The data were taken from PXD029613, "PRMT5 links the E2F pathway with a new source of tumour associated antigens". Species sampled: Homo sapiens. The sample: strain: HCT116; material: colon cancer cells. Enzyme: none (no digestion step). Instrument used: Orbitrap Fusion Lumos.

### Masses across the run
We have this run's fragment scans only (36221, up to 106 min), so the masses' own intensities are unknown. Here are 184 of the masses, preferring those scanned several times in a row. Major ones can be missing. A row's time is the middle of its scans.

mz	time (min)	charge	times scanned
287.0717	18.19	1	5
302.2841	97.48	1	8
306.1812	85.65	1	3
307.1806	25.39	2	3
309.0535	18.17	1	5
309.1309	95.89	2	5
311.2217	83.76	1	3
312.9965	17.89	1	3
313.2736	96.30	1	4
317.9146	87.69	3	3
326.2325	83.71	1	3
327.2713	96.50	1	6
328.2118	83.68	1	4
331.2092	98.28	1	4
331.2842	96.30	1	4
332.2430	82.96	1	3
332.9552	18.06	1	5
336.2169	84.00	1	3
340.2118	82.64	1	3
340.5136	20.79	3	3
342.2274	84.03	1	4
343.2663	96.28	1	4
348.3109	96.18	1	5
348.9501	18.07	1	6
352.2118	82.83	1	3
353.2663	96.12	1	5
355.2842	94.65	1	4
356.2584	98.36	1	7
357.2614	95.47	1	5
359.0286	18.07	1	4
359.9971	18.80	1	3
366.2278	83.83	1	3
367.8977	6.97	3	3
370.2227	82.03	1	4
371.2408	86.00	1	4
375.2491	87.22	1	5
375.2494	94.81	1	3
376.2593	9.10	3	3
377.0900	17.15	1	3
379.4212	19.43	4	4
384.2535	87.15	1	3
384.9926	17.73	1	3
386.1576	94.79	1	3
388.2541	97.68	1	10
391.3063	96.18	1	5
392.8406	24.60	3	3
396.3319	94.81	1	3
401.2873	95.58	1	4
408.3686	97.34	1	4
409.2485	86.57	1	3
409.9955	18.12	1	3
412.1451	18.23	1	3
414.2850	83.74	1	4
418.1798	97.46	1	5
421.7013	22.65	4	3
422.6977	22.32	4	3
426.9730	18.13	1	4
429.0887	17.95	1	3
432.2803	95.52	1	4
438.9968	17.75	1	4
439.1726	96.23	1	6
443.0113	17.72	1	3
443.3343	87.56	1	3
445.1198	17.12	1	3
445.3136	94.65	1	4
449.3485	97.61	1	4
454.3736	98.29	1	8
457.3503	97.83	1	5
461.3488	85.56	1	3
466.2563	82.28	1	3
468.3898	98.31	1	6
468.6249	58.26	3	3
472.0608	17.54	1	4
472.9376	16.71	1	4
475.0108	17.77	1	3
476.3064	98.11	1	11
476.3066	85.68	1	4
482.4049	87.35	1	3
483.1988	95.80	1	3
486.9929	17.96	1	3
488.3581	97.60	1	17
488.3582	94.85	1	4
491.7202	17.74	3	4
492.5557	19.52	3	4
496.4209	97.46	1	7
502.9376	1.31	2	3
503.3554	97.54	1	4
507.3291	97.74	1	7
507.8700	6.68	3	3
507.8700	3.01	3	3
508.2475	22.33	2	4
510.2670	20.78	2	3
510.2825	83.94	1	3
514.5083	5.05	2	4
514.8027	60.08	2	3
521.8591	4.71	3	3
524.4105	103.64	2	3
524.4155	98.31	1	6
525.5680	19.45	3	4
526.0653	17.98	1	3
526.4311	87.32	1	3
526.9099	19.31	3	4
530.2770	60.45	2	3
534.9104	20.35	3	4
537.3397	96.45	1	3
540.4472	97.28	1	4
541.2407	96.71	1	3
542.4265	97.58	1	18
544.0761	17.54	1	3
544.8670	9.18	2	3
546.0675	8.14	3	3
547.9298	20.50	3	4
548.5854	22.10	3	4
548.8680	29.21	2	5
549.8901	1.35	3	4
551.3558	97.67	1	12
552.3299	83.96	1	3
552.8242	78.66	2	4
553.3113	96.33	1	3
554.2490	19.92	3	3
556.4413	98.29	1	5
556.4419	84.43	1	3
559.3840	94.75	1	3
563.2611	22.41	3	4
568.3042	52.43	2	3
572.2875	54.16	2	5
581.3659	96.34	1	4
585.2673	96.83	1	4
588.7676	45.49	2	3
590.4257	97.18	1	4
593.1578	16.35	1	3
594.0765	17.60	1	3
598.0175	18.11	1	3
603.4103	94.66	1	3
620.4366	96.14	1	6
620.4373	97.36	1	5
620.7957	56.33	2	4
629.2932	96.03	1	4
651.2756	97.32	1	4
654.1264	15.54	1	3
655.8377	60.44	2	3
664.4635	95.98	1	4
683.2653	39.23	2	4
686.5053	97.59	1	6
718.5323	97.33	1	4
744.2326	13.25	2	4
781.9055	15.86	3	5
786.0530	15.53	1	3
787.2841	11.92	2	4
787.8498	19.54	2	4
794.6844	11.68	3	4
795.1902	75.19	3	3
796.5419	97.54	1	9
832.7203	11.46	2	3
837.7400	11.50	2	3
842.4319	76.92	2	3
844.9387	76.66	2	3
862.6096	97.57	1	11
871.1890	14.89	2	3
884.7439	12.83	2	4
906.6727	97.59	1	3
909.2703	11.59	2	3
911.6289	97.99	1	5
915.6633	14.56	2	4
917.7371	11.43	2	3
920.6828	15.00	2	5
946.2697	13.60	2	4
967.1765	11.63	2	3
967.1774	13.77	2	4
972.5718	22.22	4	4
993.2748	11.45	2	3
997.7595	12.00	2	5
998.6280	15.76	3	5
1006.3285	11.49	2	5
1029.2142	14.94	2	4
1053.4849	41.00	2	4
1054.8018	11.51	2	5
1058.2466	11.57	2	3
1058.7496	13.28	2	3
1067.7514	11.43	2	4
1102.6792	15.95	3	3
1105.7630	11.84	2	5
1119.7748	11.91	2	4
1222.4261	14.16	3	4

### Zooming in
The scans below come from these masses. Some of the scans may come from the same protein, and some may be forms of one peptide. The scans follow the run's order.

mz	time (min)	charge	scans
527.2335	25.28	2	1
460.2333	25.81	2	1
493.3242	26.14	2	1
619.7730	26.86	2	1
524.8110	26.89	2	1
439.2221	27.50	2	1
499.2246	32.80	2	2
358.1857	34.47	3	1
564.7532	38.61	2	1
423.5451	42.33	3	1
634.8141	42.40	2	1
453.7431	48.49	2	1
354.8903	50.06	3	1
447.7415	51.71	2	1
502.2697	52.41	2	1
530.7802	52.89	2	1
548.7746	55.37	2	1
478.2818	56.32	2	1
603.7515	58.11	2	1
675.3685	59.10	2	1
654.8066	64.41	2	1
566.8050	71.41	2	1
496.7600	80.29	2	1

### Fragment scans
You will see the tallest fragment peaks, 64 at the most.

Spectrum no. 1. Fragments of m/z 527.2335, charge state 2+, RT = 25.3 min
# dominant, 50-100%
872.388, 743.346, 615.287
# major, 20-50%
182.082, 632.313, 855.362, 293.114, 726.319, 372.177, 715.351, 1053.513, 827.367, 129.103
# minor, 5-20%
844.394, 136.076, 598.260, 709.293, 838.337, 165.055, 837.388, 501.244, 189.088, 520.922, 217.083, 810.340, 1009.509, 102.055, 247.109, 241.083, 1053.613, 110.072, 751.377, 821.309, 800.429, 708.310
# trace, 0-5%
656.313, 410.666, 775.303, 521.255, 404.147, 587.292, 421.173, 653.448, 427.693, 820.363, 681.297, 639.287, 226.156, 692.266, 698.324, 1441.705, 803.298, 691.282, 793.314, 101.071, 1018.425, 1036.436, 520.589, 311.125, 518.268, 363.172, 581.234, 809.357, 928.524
Fragment annotation:
mz,ion
101.071,imm(Q)
102.055,imm(E)
136.076,imm(Y)
182.082,y1
189.088,a2
217.083,b2
293.114,y2-H2O
311.125,y2
363.172,b6-H2O 2+
372.177,b6 2+
421.173,y3-H2O
427.693,b7-H2O 2+
501.244,b4
587.292,a5
598.260,b5-NH3
615.287,b5
715.351,a6
726.319,b6-NH3
743.346,b6
820.363,y6-NH3
837.388,y6
844.394,a7
855.362,b7-NH3
872.388,b7
Assignment: SERQNQEY, probability 99%
Source protein: Keratin, type I cytoskeletal 19 (KRT19, P08727) (or a close relative)

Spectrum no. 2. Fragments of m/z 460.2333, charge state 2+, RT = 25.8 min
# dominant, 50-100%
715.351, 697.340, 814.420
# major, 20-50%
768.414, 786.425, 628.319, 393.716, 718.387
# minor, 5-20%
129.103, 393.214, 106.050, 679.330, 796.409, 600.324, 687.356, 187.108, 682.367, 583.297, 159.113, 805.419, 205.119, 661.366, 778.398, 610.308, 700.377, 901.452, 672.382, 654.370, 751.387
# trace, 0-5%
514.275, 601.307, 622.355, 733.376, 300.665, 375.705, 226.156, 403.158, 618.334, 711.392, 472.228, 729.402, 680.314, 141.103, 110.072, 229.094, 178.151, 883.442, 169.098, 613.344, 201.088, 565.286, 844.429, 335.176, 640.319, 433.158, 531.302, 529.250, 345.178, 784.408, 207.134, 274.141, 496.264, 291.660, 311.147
Fragment annotation:
mz,ion
106.050,y1
187.108,y2-H2O
205.119,y2
274.141,y3-H2O
472.228,b6
529.250,b7
600.324,a8
610.308,b8-H2O
628.319,b8
661.366,y7
687.356,a9
697.340,b9-H2O
700.377,y8-H2O
715.351,b9
718.387,y8
786.425,a10
796.409,b10-H2O
805.419,y9
814.420,b10
844.429,y10-H2O
Assignment: GGSGGRGVSVS, probability 99%
Source protein: Keratin, type I cytoskeletal 19 (KRT19, P08727) (or a close relative)

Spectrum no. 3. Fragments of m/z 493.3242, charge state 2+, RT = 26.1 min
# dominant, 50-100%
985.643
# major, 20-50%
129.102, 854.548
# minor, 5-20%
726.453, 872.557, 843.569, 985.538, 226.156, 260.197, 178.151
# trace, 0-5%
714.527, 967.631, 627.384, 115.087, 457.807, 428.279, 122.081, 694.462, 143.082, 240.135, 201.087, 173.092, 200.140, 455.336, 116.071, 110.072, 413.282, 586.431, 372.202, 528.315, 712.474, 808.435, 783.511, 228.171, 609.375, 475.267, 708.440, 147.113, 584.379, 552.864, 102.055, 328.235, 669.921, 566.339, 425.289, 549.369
Fragment annotation:
mz,ion
102.055,imm(E)
115.087,a2
143.082,b2
260.197,y2
413.282,y7-H2O 2+
455.336,KKVV internal
457.807,y8 2+
528.315,b5
586.431,y5
609.375,b6-H2O
627.384,b6
708.440,b7-H2O
714.527,y6
726.453,b7
843.569,y7
854.548,b8
985.643,prec
Assignment: AAEKKVVKI, probability 99%
Source protein: SAP domain-containing ribonucleoprotein (SARNP, P82979)

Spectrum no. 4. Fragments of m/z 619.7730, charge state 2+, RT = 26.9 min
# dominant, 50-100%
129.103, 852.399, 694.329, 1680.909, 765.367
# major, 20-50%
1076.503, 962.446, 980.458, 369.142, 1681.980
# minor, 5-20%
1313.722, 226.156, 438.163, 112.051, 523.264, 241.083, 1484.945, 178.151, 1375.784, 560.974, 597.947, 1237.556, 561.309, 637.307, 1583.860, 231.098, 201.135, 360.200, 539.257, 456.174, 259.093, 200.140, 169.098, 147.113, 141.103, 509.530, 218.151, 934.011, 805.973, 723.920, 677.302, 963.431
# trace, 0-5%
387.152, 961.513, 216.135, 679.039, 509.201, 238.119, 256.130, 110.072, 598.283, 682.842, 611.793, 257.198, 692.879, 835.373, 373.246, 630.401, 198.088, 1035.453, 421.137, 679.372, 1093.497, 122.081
Fragment annotation:
mz,ion
231.098,a2
241.083,b2-H2O
259.093,b2
360.200,y3
369.142,b3-H2O
387.152,b3
456.174,b4-H2O
523.264,y4
637.307,y5
677.302,y6-NH3
694.329,y6
765.367,y7
835.373,y8-NH3
852.399,y8
962.446,y9-H2O
963.431,y9-NH3
980.458,y9
1035.453,b9
Assignment: EEQSAGNYRNA, probability 99%
Source protein: WD repeat-containing protein 19 (WDR19, Q8NEZ3)

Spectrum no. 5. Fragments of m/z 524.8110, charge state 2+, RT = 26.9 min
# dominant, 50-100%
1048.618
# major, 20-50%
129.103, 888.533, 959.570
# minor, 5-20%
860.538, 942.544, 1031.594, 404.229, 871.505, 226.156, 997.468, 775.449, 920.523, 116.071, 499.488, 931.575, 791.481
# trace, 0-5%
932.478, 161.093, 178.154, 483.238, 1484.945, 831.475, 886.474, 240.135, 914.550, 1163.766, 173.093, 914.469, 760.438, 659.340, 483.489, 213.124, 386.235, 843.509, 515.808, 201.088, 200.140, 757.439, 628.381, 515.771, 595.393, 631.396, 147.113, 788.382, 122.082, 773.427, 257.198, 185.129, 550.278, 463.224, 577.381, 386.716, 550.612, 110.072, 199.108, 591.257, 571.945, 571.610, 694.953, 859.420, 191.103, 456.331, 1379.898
Fragment annotation:
mz,ion
161.093,y2
240.135,b2-H2O
515.808,prec-H2O 2+
628.381,b5
757.439,b6-H2O
775.449,b6
791.481,y7
860.538,a7
871.505,b7-NH3
888.533,b7
920.523,y8
931.575,a8
942.544,b8-NH3
959.570,b8
1048.618,prec
Assignment: KEKNKFIAA, probability 99%
Source protein: Receptor-type tyrosine-protein phosphatase epsilon (PTPRE, P23469)

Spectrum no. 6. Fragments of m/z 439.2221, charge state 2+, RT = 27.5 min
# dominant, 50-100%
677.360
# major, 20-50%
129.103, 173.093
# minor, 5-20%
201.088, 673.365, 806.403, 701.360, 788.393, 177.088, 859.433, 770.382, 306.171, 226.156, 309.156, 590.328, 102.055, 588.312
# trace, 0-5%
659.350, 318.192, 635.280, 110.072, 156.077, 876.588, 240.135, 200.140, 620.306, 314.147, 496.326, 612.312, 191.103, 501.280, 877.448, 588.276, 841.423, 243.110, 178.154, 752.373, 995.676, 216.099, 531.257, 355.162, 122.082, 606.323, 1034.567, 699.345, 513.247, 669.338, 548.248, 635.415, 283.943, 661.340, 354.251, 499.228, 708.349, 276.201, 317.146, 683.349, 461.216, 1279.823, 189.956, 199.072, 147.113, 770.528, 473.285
Fragment annotation:
mz,ion
102.055,imm(E)
173.093,a2
177.088,y2
201.088,b2
513.247,b5-H2O
531.257,b5
588.276,b6
590.328,y6
659.350,y7-H2O
673.365,a7
677.360,y7
683.349,b7-H2O
701.360,b7
770.382,b8-H2O
788.393,b8
806.403,y8
Assignment: AESSRGLSA, probability 99%
Source protein: Cerebral cavernous malformations 2 protein (CCM2, Q9BSQ5)

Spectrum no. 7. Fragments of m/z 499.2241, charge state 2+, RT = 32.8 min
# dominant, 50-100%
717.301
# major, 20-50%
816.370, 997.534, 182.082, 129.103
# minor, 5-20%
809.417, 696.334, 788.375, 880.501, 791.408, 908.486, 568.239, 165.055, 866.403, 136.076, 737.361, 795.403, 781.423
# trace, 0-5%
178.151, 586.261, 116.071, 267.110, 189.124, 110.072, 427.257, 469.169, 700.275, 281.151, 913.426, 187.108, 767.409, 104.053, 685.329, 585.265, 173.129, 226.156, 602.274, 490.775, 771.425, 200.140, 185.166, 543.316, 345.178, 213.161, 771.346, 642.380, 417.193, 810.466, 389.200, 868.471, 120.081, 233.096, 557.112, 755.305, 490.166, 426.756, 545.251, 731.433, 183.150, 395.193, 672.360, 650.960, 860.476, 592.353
Fragment annotation:
mz,ion
104.053,imm(M)
136.076,imm(Y)
182.082,y1
233.096,a2
281.151,y2
389.200,a3
417.193,b3
545.251,b4
602.274,b5
700.275,b6-NH3
717.301,b6
737.361,y6
788.375,a7
816.370,b7
866.403,y7
Assignment: MERQGDVY, probability 99%
Source protein: Double-stranded RNA-specific adenosine deaminase (ADAR, P55265)
Probable second peptide in the scan: HESDVKIVA (2+, m/z 499.27): y2 189.124, b2 267.110, b4 469.169, b5 568.239, b6 696.334, y7 731.433, b7 809.417, y8 860.476, b8 908.486

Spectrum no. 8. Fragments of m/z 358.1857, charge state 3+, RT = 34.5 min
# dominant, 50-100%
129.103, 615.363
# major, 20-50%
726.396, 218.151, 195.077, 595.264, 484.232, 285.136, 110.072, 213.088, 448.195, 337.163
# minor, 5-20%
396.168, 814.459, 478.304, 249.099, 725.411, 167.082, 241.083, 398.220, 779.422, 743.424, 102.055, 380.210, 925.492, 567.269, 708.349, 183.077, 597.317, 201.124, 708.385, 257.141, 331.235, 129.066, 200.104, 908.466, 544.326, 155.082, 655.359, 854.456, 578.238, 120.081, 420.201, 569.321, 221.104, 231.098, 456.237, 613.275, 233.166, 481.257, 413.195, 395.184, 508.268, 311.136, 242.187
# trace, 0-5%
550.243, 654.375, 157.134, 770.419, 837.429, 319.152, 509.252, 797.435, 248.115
Fragment annotation:
mz,ion
102.055,a1
110.072,imm(H)
120.081,imm(F)
201.124,y2-NH3
218.151,y2
231.098,a2
241.083,b2-H2O
331.235,y3
337.163,AQH internal
398.220,HFI internal
413.195,QHF internal
478.304,y4
484.232,AQHF internal
615.363,y5
726.396,y6-NH3
743.424,y6
797.435,y7-NH3
814.459,y7
925.492,y8-H2O
Assignment: EEAQHFIKA, probability 99%
Source protein: AP-4 complex accessory subunit Tepsin (TEPSIN, Q96N21)

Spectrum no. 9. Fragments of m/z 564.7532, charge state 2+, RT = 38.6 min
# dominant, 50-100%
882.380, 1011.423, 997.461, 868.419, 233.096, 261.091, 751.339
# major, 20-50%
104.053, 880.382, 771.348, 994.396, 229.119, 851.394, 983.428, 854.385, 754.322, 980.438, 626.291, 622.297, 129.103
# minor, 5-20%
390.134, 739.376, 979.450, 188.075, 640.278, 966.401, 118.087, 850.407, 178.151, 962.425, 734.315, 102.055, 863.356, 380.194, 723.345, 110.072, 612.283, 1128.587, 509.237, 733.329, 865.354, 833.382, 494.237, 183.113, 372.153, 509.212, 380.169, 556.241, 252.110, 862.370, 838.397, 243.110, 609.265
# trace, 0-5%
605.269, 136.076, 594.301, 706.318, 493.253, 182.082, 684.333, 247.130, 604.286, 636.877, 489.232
Fragment annotation:
mz,ion
102.055,imm(E)
104.053,imm(M)
110.072,imm(H)
118.087,y1
229.119,y2-H2O
233.096,a2
243.110,NQ internal
247.130,y2
252.110,HN internal
261.091,b2
372.153,NQE internal
380.169,HNQ internal
380.194,ELH internal
390.134,b3
489.232,y4
493.253,LHNQ internal
494.237,ELHN internal
509.212,HNQE internal
509.237,EELH internal
556.241,prec-NH3 2+
609.265,y5-NH3
612.283,a5
626.291,y5
640.278,b5
739.376,y6
754.322,b6
850.407,y7-H2O
851.394,y7-NH3
854.385,a7
865.354,b7-NH3
868.419,y7
882.380,b7
979.450,y8-H2O
980.438,y8-NH3
983.428,a8
994.396,b8-NH3
997.461,y8
1011.423,b8
Assignment: MEELHNQEV, probability 99%
Source protein: Non-POU domain-containing octamer-binding protein (NONO, Q15233)

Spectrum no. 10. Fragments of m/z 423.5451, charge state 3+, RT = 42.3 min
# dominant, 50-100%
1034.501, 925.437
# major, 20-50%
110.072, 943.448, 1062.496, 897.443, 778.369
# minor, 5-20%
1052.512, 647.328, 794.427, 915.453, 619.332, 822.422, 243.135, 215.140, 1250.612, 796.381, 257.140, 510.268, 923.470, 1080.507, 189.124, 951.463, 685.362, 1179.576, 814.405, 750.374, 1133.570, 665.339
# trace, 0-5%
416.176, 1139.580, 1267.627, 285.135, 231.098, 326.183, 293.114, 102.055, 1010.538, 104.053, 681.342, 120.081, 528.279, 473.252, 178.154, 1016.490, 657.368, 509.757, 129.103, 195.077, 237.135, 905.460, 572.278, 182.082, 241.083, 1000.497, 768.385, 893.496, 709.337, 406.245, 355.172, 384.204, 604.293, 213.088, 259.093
Fragment annotation:
mz,ion
102.055,a1
104.053,imm(M)
110.072,imm(H)
120.081,imm(F)
189.124,y2
215.140,EI-CO internal
231.098,a2
237.135,HV internal
241.083,b2-H2O
243.135,EI internal
257.140,FH-CO internal
259.093,b2
285.135,FH internal
326.183,y3
384.204,FHV internal
416.176,HMF internal
473.252,y4
510.268,b4-H2O
528.279,b4
572.278,RHMF internal
604.293,y5
647.328,b5-H2O
665.339,b5
768.385,a6
778.369,b6-H2O
796.381,b6
915.453,a7
925.437,b7-H2O
943.448,b7
1010.538,y8
1052.512,a8
1062.496,b8-H2O
1080.507,b8
1139.580,y9
1179.576,b9
Assignment: EEIRHMFHVA, probability 99%
Source protein: Acetyl-CoA carboxylase 1 (ACACA, Q13085)

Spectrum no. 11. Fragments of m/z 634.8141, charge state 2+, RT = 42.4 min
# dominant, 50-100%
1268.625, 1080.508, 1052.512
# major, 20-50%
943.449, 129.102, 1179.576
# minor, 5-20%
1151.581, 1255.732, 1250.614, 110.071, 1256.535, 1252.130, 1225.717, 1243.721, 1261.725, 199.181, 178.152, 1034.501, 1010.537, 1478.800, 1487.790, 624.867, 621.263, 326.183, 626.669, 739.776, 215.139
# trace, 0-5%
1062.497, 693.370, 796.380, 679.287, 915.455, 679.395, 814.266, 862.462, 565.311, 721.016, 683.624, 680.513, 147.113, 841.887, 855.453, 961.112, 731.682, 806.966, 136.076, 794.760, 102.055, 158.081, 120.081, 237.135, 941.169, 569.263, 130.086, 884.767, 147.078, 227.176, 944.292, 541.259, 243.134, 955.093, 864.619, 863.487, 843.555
Same neutral mass as scan 10, at another charge and at about the same time. Shared peaks include that scan's b6, b7, b8, b9, y3 and y8.
Fragment annotation:
mz,ion
102.055,a1
110.071,imm(H)
120.081,imm(F)
326.183,y3
796.380,b6
915.455,a7
943.449,b7
1010.537,y8
1052.512,a8
1062.497,b8-H2O
1080.508,b8
1151.581,a9
1179.576,b9
1268.625,prec
Assignment: EEIRHMFHVA, probability 99%
Source protein: Acetyl-CoA carboxylase 1 (ACACA, Q13085)

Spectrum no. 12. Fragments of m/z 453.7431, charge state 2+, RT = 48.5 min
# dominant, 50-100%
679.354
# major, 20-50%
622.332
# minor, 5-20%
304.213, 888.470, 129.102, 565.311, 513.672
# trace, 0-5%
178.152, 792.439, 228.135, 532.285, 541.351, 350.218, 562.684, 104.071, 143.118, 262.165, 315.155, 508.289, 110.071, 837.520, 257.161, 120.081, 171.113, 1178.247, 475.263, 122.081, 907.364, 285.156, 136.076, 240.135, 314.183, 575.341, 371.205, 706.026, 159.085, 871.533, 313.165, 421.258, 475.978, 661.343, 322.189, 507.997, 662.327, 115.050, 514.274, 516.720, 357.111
Fragment annotation:
mz,ion
115.050,b2
120.081,imm(F)
143.118,GL-CO internal
171.113,GL internal
228.135,b3
257.161,a4
285.156,b4
322.189,y2
371.205,b9 2+
421.258,y3
508.289,y4
565.311,y5
622.332,y6
661.343,y7-H2O
662.327,y7-NH3
679.354,y7
792.439,y8
Assignment: GGLGGGSVRF, probability 99%
Source protein: Keratin, type I cytoskeletal 19 (KRT19, P08727) (or a close relative)

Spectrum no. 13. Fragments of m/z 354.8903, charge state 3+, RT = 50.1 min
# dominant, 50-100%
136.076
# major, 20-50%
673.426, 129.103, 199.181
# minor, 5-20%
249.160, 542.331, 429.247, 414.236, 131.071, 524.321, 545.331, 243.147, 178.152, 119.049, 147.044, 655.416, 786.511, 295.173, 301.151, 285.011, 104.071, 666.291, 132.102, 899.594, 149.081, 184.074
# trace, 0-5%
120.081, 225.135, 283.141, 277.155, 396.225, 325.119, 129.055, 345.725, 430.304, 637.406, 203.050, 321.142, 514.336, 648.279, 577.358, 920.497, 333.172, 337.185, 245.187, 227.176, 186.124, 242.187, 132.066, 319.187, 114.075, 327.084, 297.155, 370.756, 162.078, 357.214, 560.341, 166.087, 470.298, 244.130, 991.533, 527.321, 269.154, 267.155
Fragment annotation:
mz,ion
132.102,y1
136.076,imm(Y)
186.124,GK internal
227.176,y2-H2O
242.187,IK internal
244.130,KD internal
245.187,y2
249.160,a2
277.155,b2
301.151,KDG internal
337.185,b6-NH3 2+
357.214,IKD internal
414.236,IKDG internal
429.247,KDGK internal
430.304,y4
470.298,LIKD internal
527.321,y5-H2O
545.331,y5
655.416,y6-H2O
673.426,y6
786.511,y7
899.594,y8
Assignment: YLIKDGKLI, probability 99%
Source protein: Large ribosomal subunit protein uL3 (RPL3, P39023)

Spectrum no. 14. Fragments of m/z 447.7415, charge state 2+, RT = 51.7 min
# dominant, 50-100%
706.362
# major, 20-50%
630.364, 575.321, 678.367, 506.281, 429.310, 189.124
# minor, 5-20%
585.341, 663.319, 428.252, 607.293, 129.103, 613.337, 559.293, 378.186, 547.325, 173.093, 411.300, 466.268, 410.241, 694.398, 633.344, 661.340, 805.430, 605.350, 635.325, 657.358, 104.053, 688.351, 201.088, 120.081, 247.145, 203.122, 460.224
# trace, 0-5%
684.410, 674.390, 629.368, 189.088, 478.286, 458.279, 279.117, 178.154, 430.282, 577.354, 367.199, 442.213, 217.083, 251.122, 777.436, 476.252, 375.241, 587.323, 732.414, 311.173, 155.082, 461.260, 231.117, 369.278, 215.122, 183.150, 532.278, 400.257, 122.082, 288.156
Fragment annotation:
mz,ion
104.053,imm(M)
120.081,imm(F)
173.093,a2
189.124,y2
201.088,b2
311.173,b3-H2O
375.241,KVF internal
378.186,VFM internal
400.257,a4
410.241,b4-H2O
428.252,b4
506.281,KVFM internal
547.325,a5
575.321,b5
678.367,a6
688.351,b6-H2O
694.398,y6
706.362,b6
777.436,a7
805.430,b7
Assignment: AEKVFMVA, probability 99%
Source protein: Mitochondrial potassium channel (CCDC51, Q96ER9)

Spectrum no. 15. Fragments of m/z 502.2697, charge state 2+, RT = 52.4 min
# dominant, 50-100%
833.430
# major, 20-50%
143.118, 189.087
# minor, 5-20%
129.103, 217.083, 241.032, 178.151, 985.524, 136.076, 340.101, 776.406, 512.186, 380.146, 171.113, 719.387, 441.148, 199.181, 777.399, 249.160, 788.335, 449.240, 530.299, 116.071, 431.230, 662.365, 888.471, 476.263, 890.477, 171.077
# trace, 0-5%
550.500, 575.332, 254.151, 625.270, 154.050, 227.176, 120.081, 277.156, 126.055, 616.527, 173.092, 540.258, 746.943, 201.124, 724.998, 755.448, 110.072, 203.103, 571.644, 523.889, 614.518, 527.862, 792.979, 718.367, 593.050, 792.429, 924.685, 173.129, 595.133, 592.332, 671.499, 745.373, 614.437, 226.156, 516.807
Fragment annotation:
mz,ion
116.071,y1
120.081,imm(F)
143.118,a2
171.113,b2
173.092,y2
476.263,y4
575.332,y5
662.365,y6
719.387,y7
776.406,y8
833.430,y9
888.471,b10
Assignment: GLGGGSVRFGP, probability 99%
Source protein: Keratin, type I cytoskeletal 19 (KRT19, P08727) (or a close relative)

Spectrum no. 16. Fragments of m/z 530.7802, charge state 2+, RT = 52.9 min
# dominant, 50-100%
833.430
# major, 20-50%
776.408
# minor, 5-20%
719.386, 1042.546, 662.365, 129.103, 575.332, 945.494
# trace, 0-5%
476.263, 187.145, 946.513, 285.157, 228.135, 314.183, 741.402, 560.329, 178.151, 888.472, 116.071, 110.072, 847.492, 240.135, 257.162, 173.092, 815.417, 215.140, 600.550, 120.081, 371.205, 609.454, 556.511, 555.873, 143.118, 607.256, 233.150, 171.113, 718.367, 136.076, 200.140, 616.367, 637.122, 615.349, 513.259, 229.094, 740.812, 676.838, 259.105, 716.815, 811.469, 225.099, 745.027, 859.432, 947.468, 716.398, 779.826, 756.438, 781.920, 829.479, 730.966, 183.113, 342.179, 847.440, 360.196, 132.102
Relative to scan 15, the neutral mass is about 57.02 Da heavier. Shared peaks include that scan's y1, y2, y4, y5, y6, y7, y8 and y9. Moved by the same mass: scan 15's b2 to 228.135 (b3 here), b10 to 945.494 (b11 here).
Fragment annotation:
mz,ion
116.071,y1
120.081,imm(F)
143.118,GL-CO internal
171.113,GL internal
173.092,y2
200.140,a3
228.135,b3
257.162,a4
259.105,GGGS internal
285.157,b4
314.183,a5
342.179,b5
360.196,y7 2+
371.205,b9 2+
476.263,y4
575.332,y5
662.365,y6
719.386,y7
741.402,b9
776.408,y8
815.417,y9-H2O
833.430,y9
888.472,b10
945.494,b11
946.513,y10
Assignment: GGLGGGSVRFGP, probability 99%
Source protein: Keratin, type I cytoskeletal 19 (KRT19, P08727) (or a close relative)

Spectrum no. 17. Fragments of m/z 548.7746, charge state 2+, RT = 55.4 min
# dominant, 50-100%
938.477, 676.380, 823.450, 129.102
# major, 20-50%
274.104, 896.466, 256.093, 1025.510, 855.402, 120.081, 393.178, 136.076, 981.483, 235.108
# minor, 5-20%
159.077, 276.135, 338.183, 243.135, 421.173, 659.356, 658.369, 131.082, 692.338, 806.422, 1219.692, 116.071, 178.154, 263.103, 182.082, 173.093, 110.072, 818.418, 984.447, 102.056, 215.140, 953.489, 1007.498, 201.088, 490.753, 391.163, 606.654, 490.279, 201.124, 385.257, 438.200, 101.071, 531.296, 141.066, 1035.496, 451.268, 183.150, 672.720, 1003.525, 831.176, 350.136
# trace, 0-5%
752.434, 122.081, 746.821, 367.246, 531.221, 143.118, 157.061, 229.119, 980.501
Fragment annotation:
mz,ion
101.071,imm(Q)
120.081,imm(F)
131.082,a2
136.076,imm(Y)
141.066,b2-H2O
159.077,b2
182.082,y1
235.108,DF-CO internal
256.093,b3-H2O
263.103,DF internal
274.104,b3
276.135,FQ internal
338.183,y2
350.136,SDF internal
367.246,PLR internal
391.163,DFQ internal
393.178,a4
421.173,b4
451.268,y3
531.221,b5-H2O
531.296,y4-NH3
659.356,y5-NH3
676.380,y5
806.422,y6-NH3
823.450,y6
938.477,y7
1007.498,y8-H2O
1025.510,y8
Assignment: ASDFQPLRY, probability 99%
Source protein: Zinc finger protein GLIS2 (GLIS2, Q9BZE0)

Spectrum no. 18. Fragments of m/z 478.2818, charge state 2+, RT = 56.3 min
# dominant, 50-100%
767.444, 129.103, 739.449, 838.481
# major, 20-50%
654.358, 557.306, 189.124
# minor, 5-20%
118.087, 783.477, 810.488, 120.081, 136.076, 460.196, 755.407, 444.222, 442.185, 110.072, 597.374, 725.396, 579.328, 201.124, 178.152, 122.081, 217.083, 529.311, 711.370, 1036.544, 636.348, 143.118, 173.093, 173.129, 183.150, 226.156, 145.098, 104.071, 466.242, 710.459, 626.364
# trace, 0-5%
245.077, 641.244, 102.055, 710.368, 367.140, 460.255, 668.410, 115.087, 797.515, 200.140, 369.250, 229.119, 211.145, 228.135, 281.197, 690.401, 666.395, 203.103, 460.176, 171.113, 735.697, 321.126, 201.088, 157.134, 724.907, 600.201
Fragment annotation:
mz,ion
118.087,y1
145.098,a2
171.113,y2-H2O
173.093,b2
183.150,IP-CO internal
189.124,y2
211.145,IP internal
444.222,b4
529.311,a5
557.306,b5
626.364,a6
636.348,b6-H2O
654.358,b6
739.449,a7
767.444,b7
783.477,y7
810.488,a8
838.481,b8
Assignment: TADRIPIAV, probability 99%
Source protein: Stalled ribosome sensor GCN1 (GCN1, Q92616)

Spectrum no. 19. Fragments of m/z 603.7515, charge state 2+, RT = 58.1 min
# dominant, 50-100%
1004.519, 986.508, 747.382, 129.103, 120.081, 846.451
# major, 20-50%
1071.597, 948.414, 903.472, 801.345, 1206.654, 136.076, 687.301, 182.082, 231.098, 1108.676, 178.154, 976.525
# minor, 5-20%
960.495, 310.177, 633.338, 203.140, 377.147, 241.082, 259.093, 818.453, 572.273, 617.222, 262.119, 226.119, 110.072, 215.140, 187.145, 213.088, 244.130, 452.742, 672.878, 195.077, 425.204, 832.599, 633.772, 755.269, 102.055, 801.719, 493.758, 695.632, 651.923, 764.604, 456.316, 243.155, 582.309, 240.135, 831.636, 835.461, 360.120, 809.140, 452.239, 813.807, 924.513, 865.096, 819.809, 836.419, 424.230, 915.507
Fragment annotation:
mz,ion
102.055,a1
120.081,imm(F)
136.076,imm(Y)
182.082,y1
231.098,a2
241.082,b2-H2O
259.093,b2
310.177,y2
377.147,FND internal
425.204,y3
572.273,y4
617.222,b5-H2O
687.301,y5
801.345,y6
948.414,y7
Assignment: EEFNDFDKY, probability 99%
Source protein: Lysine-specific demethylase 4D (KDM4D, Q6B0I6)
Probable second peptide in the scan: REYALNVGTIA (2+, m/z 603.83): y2 203.140, b5 633.338, b6 747.382, b7 846.451, b8 903.472, b9 1004.519

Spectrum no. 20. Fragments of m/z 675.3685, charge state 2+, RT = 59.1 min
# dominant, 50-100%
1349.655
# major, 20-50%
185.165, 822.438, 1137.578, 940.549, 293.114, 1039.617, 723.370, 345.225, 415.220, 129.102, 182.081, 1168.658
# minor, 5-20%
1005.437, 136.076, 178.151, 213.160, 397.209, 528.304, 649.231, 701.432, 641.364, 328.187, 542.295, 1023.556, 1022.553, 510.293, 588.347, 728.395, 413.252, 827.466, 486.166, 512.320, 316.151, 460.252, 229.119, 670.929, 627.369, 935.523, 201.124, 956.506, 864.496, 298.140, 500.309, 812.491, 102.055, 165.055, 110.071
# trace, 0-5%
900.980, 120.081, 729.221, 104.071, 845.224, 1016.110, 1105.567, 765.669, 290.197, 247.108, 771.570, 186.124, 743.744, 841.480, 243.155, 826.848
Fragment annotation:
mz,ion
102.055,imm(E)
136.076,imm(Y)
182.081,y1
185.165,a2
186.124,GK internal
201.124,SL internal
213.160,b2
229.119,ID internal
293.114,y2-H2O
298.140,IDS-H2O internal
316.151,IDS internal
328.187,b3
397.209,b4-H2O
413.252,VGKQ internal
415.220,b4
500.309,a5
510.293,b5-H2O
528.304,b5
627.369,b6
723.370,y6
812.491,b8
822.438,y7
935.523,y8
940.549,b9
1022.553,y9
1023.556,y9 M+1
1039.617,b10
1137.578,y10
1168.658,b11
Assignment: VIDSLVGKQVEY, probability 99%
Source protein: Spindlin-3 (SPIN3, Q5JUX0)

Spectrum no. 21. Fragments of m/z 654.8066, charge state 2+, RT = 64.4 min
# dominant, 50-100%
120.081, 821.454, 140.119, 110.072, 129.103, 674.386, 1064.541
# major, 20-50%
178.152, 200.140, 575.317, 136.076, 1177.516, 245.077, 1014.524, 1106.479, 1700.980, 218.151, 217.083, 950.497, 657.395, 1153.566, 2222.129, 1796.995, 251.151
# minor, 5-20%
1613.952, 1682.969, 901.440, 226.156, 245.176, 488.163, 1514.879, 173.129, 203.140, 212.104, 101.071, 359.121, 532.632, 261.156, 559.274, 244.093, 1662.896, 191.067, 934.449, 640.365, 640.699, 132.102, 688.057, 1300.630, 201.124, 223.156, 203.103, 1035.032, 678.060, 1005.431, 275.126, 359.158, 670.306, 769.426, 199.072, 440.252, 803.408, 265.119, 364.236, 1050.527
Fragment annotation:
mz,ion
120.081,imm(F)
132.102,y1
203.140,y2
217.083,a2
245.077,b2
359.121,b3
488.163,b4
575.317,y5
674.386,y6
821.454,y7
950.497,y8
1005.431,b8
1064.541,y9
1106.479,b9
1177.516,b10
Assignment: DENEFVRDTAL, probability 99%
Source protein: Stalled ribosome sensor GCN1 (GCN1, Q92616)

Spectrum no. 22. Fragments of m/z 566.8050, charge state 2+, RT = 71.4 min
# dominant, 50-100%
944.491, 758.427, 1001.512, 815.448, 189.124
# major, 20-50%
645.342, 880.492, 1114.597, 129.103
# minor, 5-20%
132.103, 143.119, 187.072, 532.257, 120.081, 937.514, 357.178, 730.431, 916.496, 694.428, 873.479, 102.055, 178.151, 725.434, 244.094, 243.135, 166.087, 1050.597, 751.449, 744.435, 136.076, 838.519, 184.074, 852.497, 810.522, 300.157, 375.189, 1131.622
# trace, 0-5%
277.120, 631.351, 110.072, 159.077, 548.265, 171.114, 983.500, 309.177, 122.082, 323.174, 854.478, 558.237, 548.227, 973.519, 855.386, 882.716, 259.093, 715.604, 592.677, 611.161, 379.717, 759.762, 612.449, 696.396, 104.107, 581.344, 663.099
Fragment annotation:
mz,ion
102.055,imm(E)
132.103,y1
159.077,GE-CO internal
171.114,y2-H2O
187.072,GE internal
189.124,y2
244.094,GEG internal
300.157,y3-H2O
323.174,b5 2+
357.178,y4-H2O
375.189,y4
379.717,b6 2+
532.257,b4
581.344,b5-CH4SO
645.342,b5
694.428,b6-CH4SO
730.431,a6
751.449,b7-CH4SO
758.427,b6
815.448,b7
880.492,b8-CH4SO
916.496,a8
937.514,b9-CH4SO
944.491,b8
973.519,a9
983.500,b9-H2O
1001.512,b9
Assignment: RLM[+15.9949]DLLGEGL, probability 99%
Source protein: Arginine--tRNA ligase, cytoplasmic (RARS1, P54136)

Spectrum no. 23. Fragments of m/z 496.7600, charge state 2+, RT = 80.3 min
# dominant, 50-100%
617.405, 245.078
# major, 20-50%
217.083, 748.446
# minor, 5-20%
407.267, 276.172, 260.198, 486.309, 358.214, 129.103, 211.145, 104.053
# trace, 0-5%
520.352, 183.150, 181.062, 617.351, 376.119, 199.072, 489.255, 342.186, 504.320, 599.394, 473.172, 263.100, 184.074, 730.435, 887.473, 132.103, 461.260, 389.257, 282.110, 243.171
Fragment annotation:
mz,ion
104.053,imm(M)
132.103,y1
183.150,PI-CO internal
211.145,PI internal
217.083,a2
243.171,y2-NH3
245.078,b2
260.198,y2
276.172,FK internal
342.186,MPI internal
358.214,PIF internal
376.119,b3
389.257,y3-H2O
407.267,y3
473.172,b4
486.309,PIFK internal
489.255,MPIF internal
520.352,y4
617.405,y5
748.446,y6
Assignment: DEMPIFKL, probability 99%
Source protein: E3 ubiquitin-protein ligase DZIP3 (DZIP3, Q86Y13)

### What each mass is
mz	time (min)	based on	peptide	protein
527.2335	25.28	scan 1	SERQNQEY	KRT19 (or a close relative)
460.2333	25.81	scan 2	GGSGGRGVSVS	KRT19 (or a close relative)
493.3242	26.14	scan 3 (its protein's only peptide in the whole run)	AAEKKVVKI	SARNP (rests on one peptide)
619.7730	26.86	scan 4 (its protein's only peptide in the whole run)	EEQSAGNYRNA	WDR19 (rests on one peptide)
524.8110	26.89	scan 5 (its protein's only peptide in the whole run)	KEKNKFIAA	PTPRE (rests on one peptide)
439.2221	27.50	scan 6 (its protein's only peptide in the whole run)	AESSRGLSA	CCM2 (rests on one peptide)
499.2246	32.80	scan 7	MERQGDVY	ADAR
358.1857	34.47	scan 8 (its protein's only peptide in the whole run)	EEAQHFIKA	TEPSIN (rests on one peptide)
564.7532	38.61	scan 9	MEELHNQEV	NONO
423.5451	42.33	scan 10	EEIRHMFHVA	ACACA
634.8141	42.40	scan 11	EEIRHMFHVA	ACACA
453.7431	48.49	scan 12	GGLGGGSVRF	KRT19 (or a close relative)
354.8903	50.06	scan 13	YLIKDGKLI	RPL3
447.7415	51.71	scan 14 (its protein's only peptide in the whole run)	AEKVFMVA	CCDC51 (rests on one peptide)
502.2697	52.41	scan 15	GLGGGSVRFGP	KRT19 (or a close relative)
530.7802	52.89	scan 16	GGLGGGSVRFGP	KRT19 (or a close relative)
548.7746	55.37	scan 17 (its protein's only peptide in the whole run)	ASDFQPLRY	GLIS2 (rests on one peptide)
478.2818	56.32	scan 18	TADRIPIAV	GCN1
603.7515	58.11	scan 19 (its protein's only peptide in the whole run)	EEFNDFDKY	KDM4D (rests on one peptide)
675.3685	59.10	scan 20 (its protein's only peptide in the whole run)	VIDSLVGKQVEY	SPIN3 (rests on one peptide)
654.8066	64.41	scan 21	DENEFVRDTAL	GCN1
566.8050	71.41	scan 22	RLM[+15.9949]DLLGEGL	RARS1
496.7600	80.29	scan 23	DEMPIFKL	DZIP3

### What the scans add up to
- Scans 1, 2, 12, 15 and 16: 5 peptides of Keratin, type I cytoskeletal 19 (KRT19, P08727). These scans cover residues 16-27, 38-48 and 356-363 of its 400 residues.
- Scans 18 and 21: 2 peptides of Stalled ribosome sensor GCN1 (GCN1, Q92616). These scans cover residues 1788-1798 and 2518-2526 of its 2671 residues.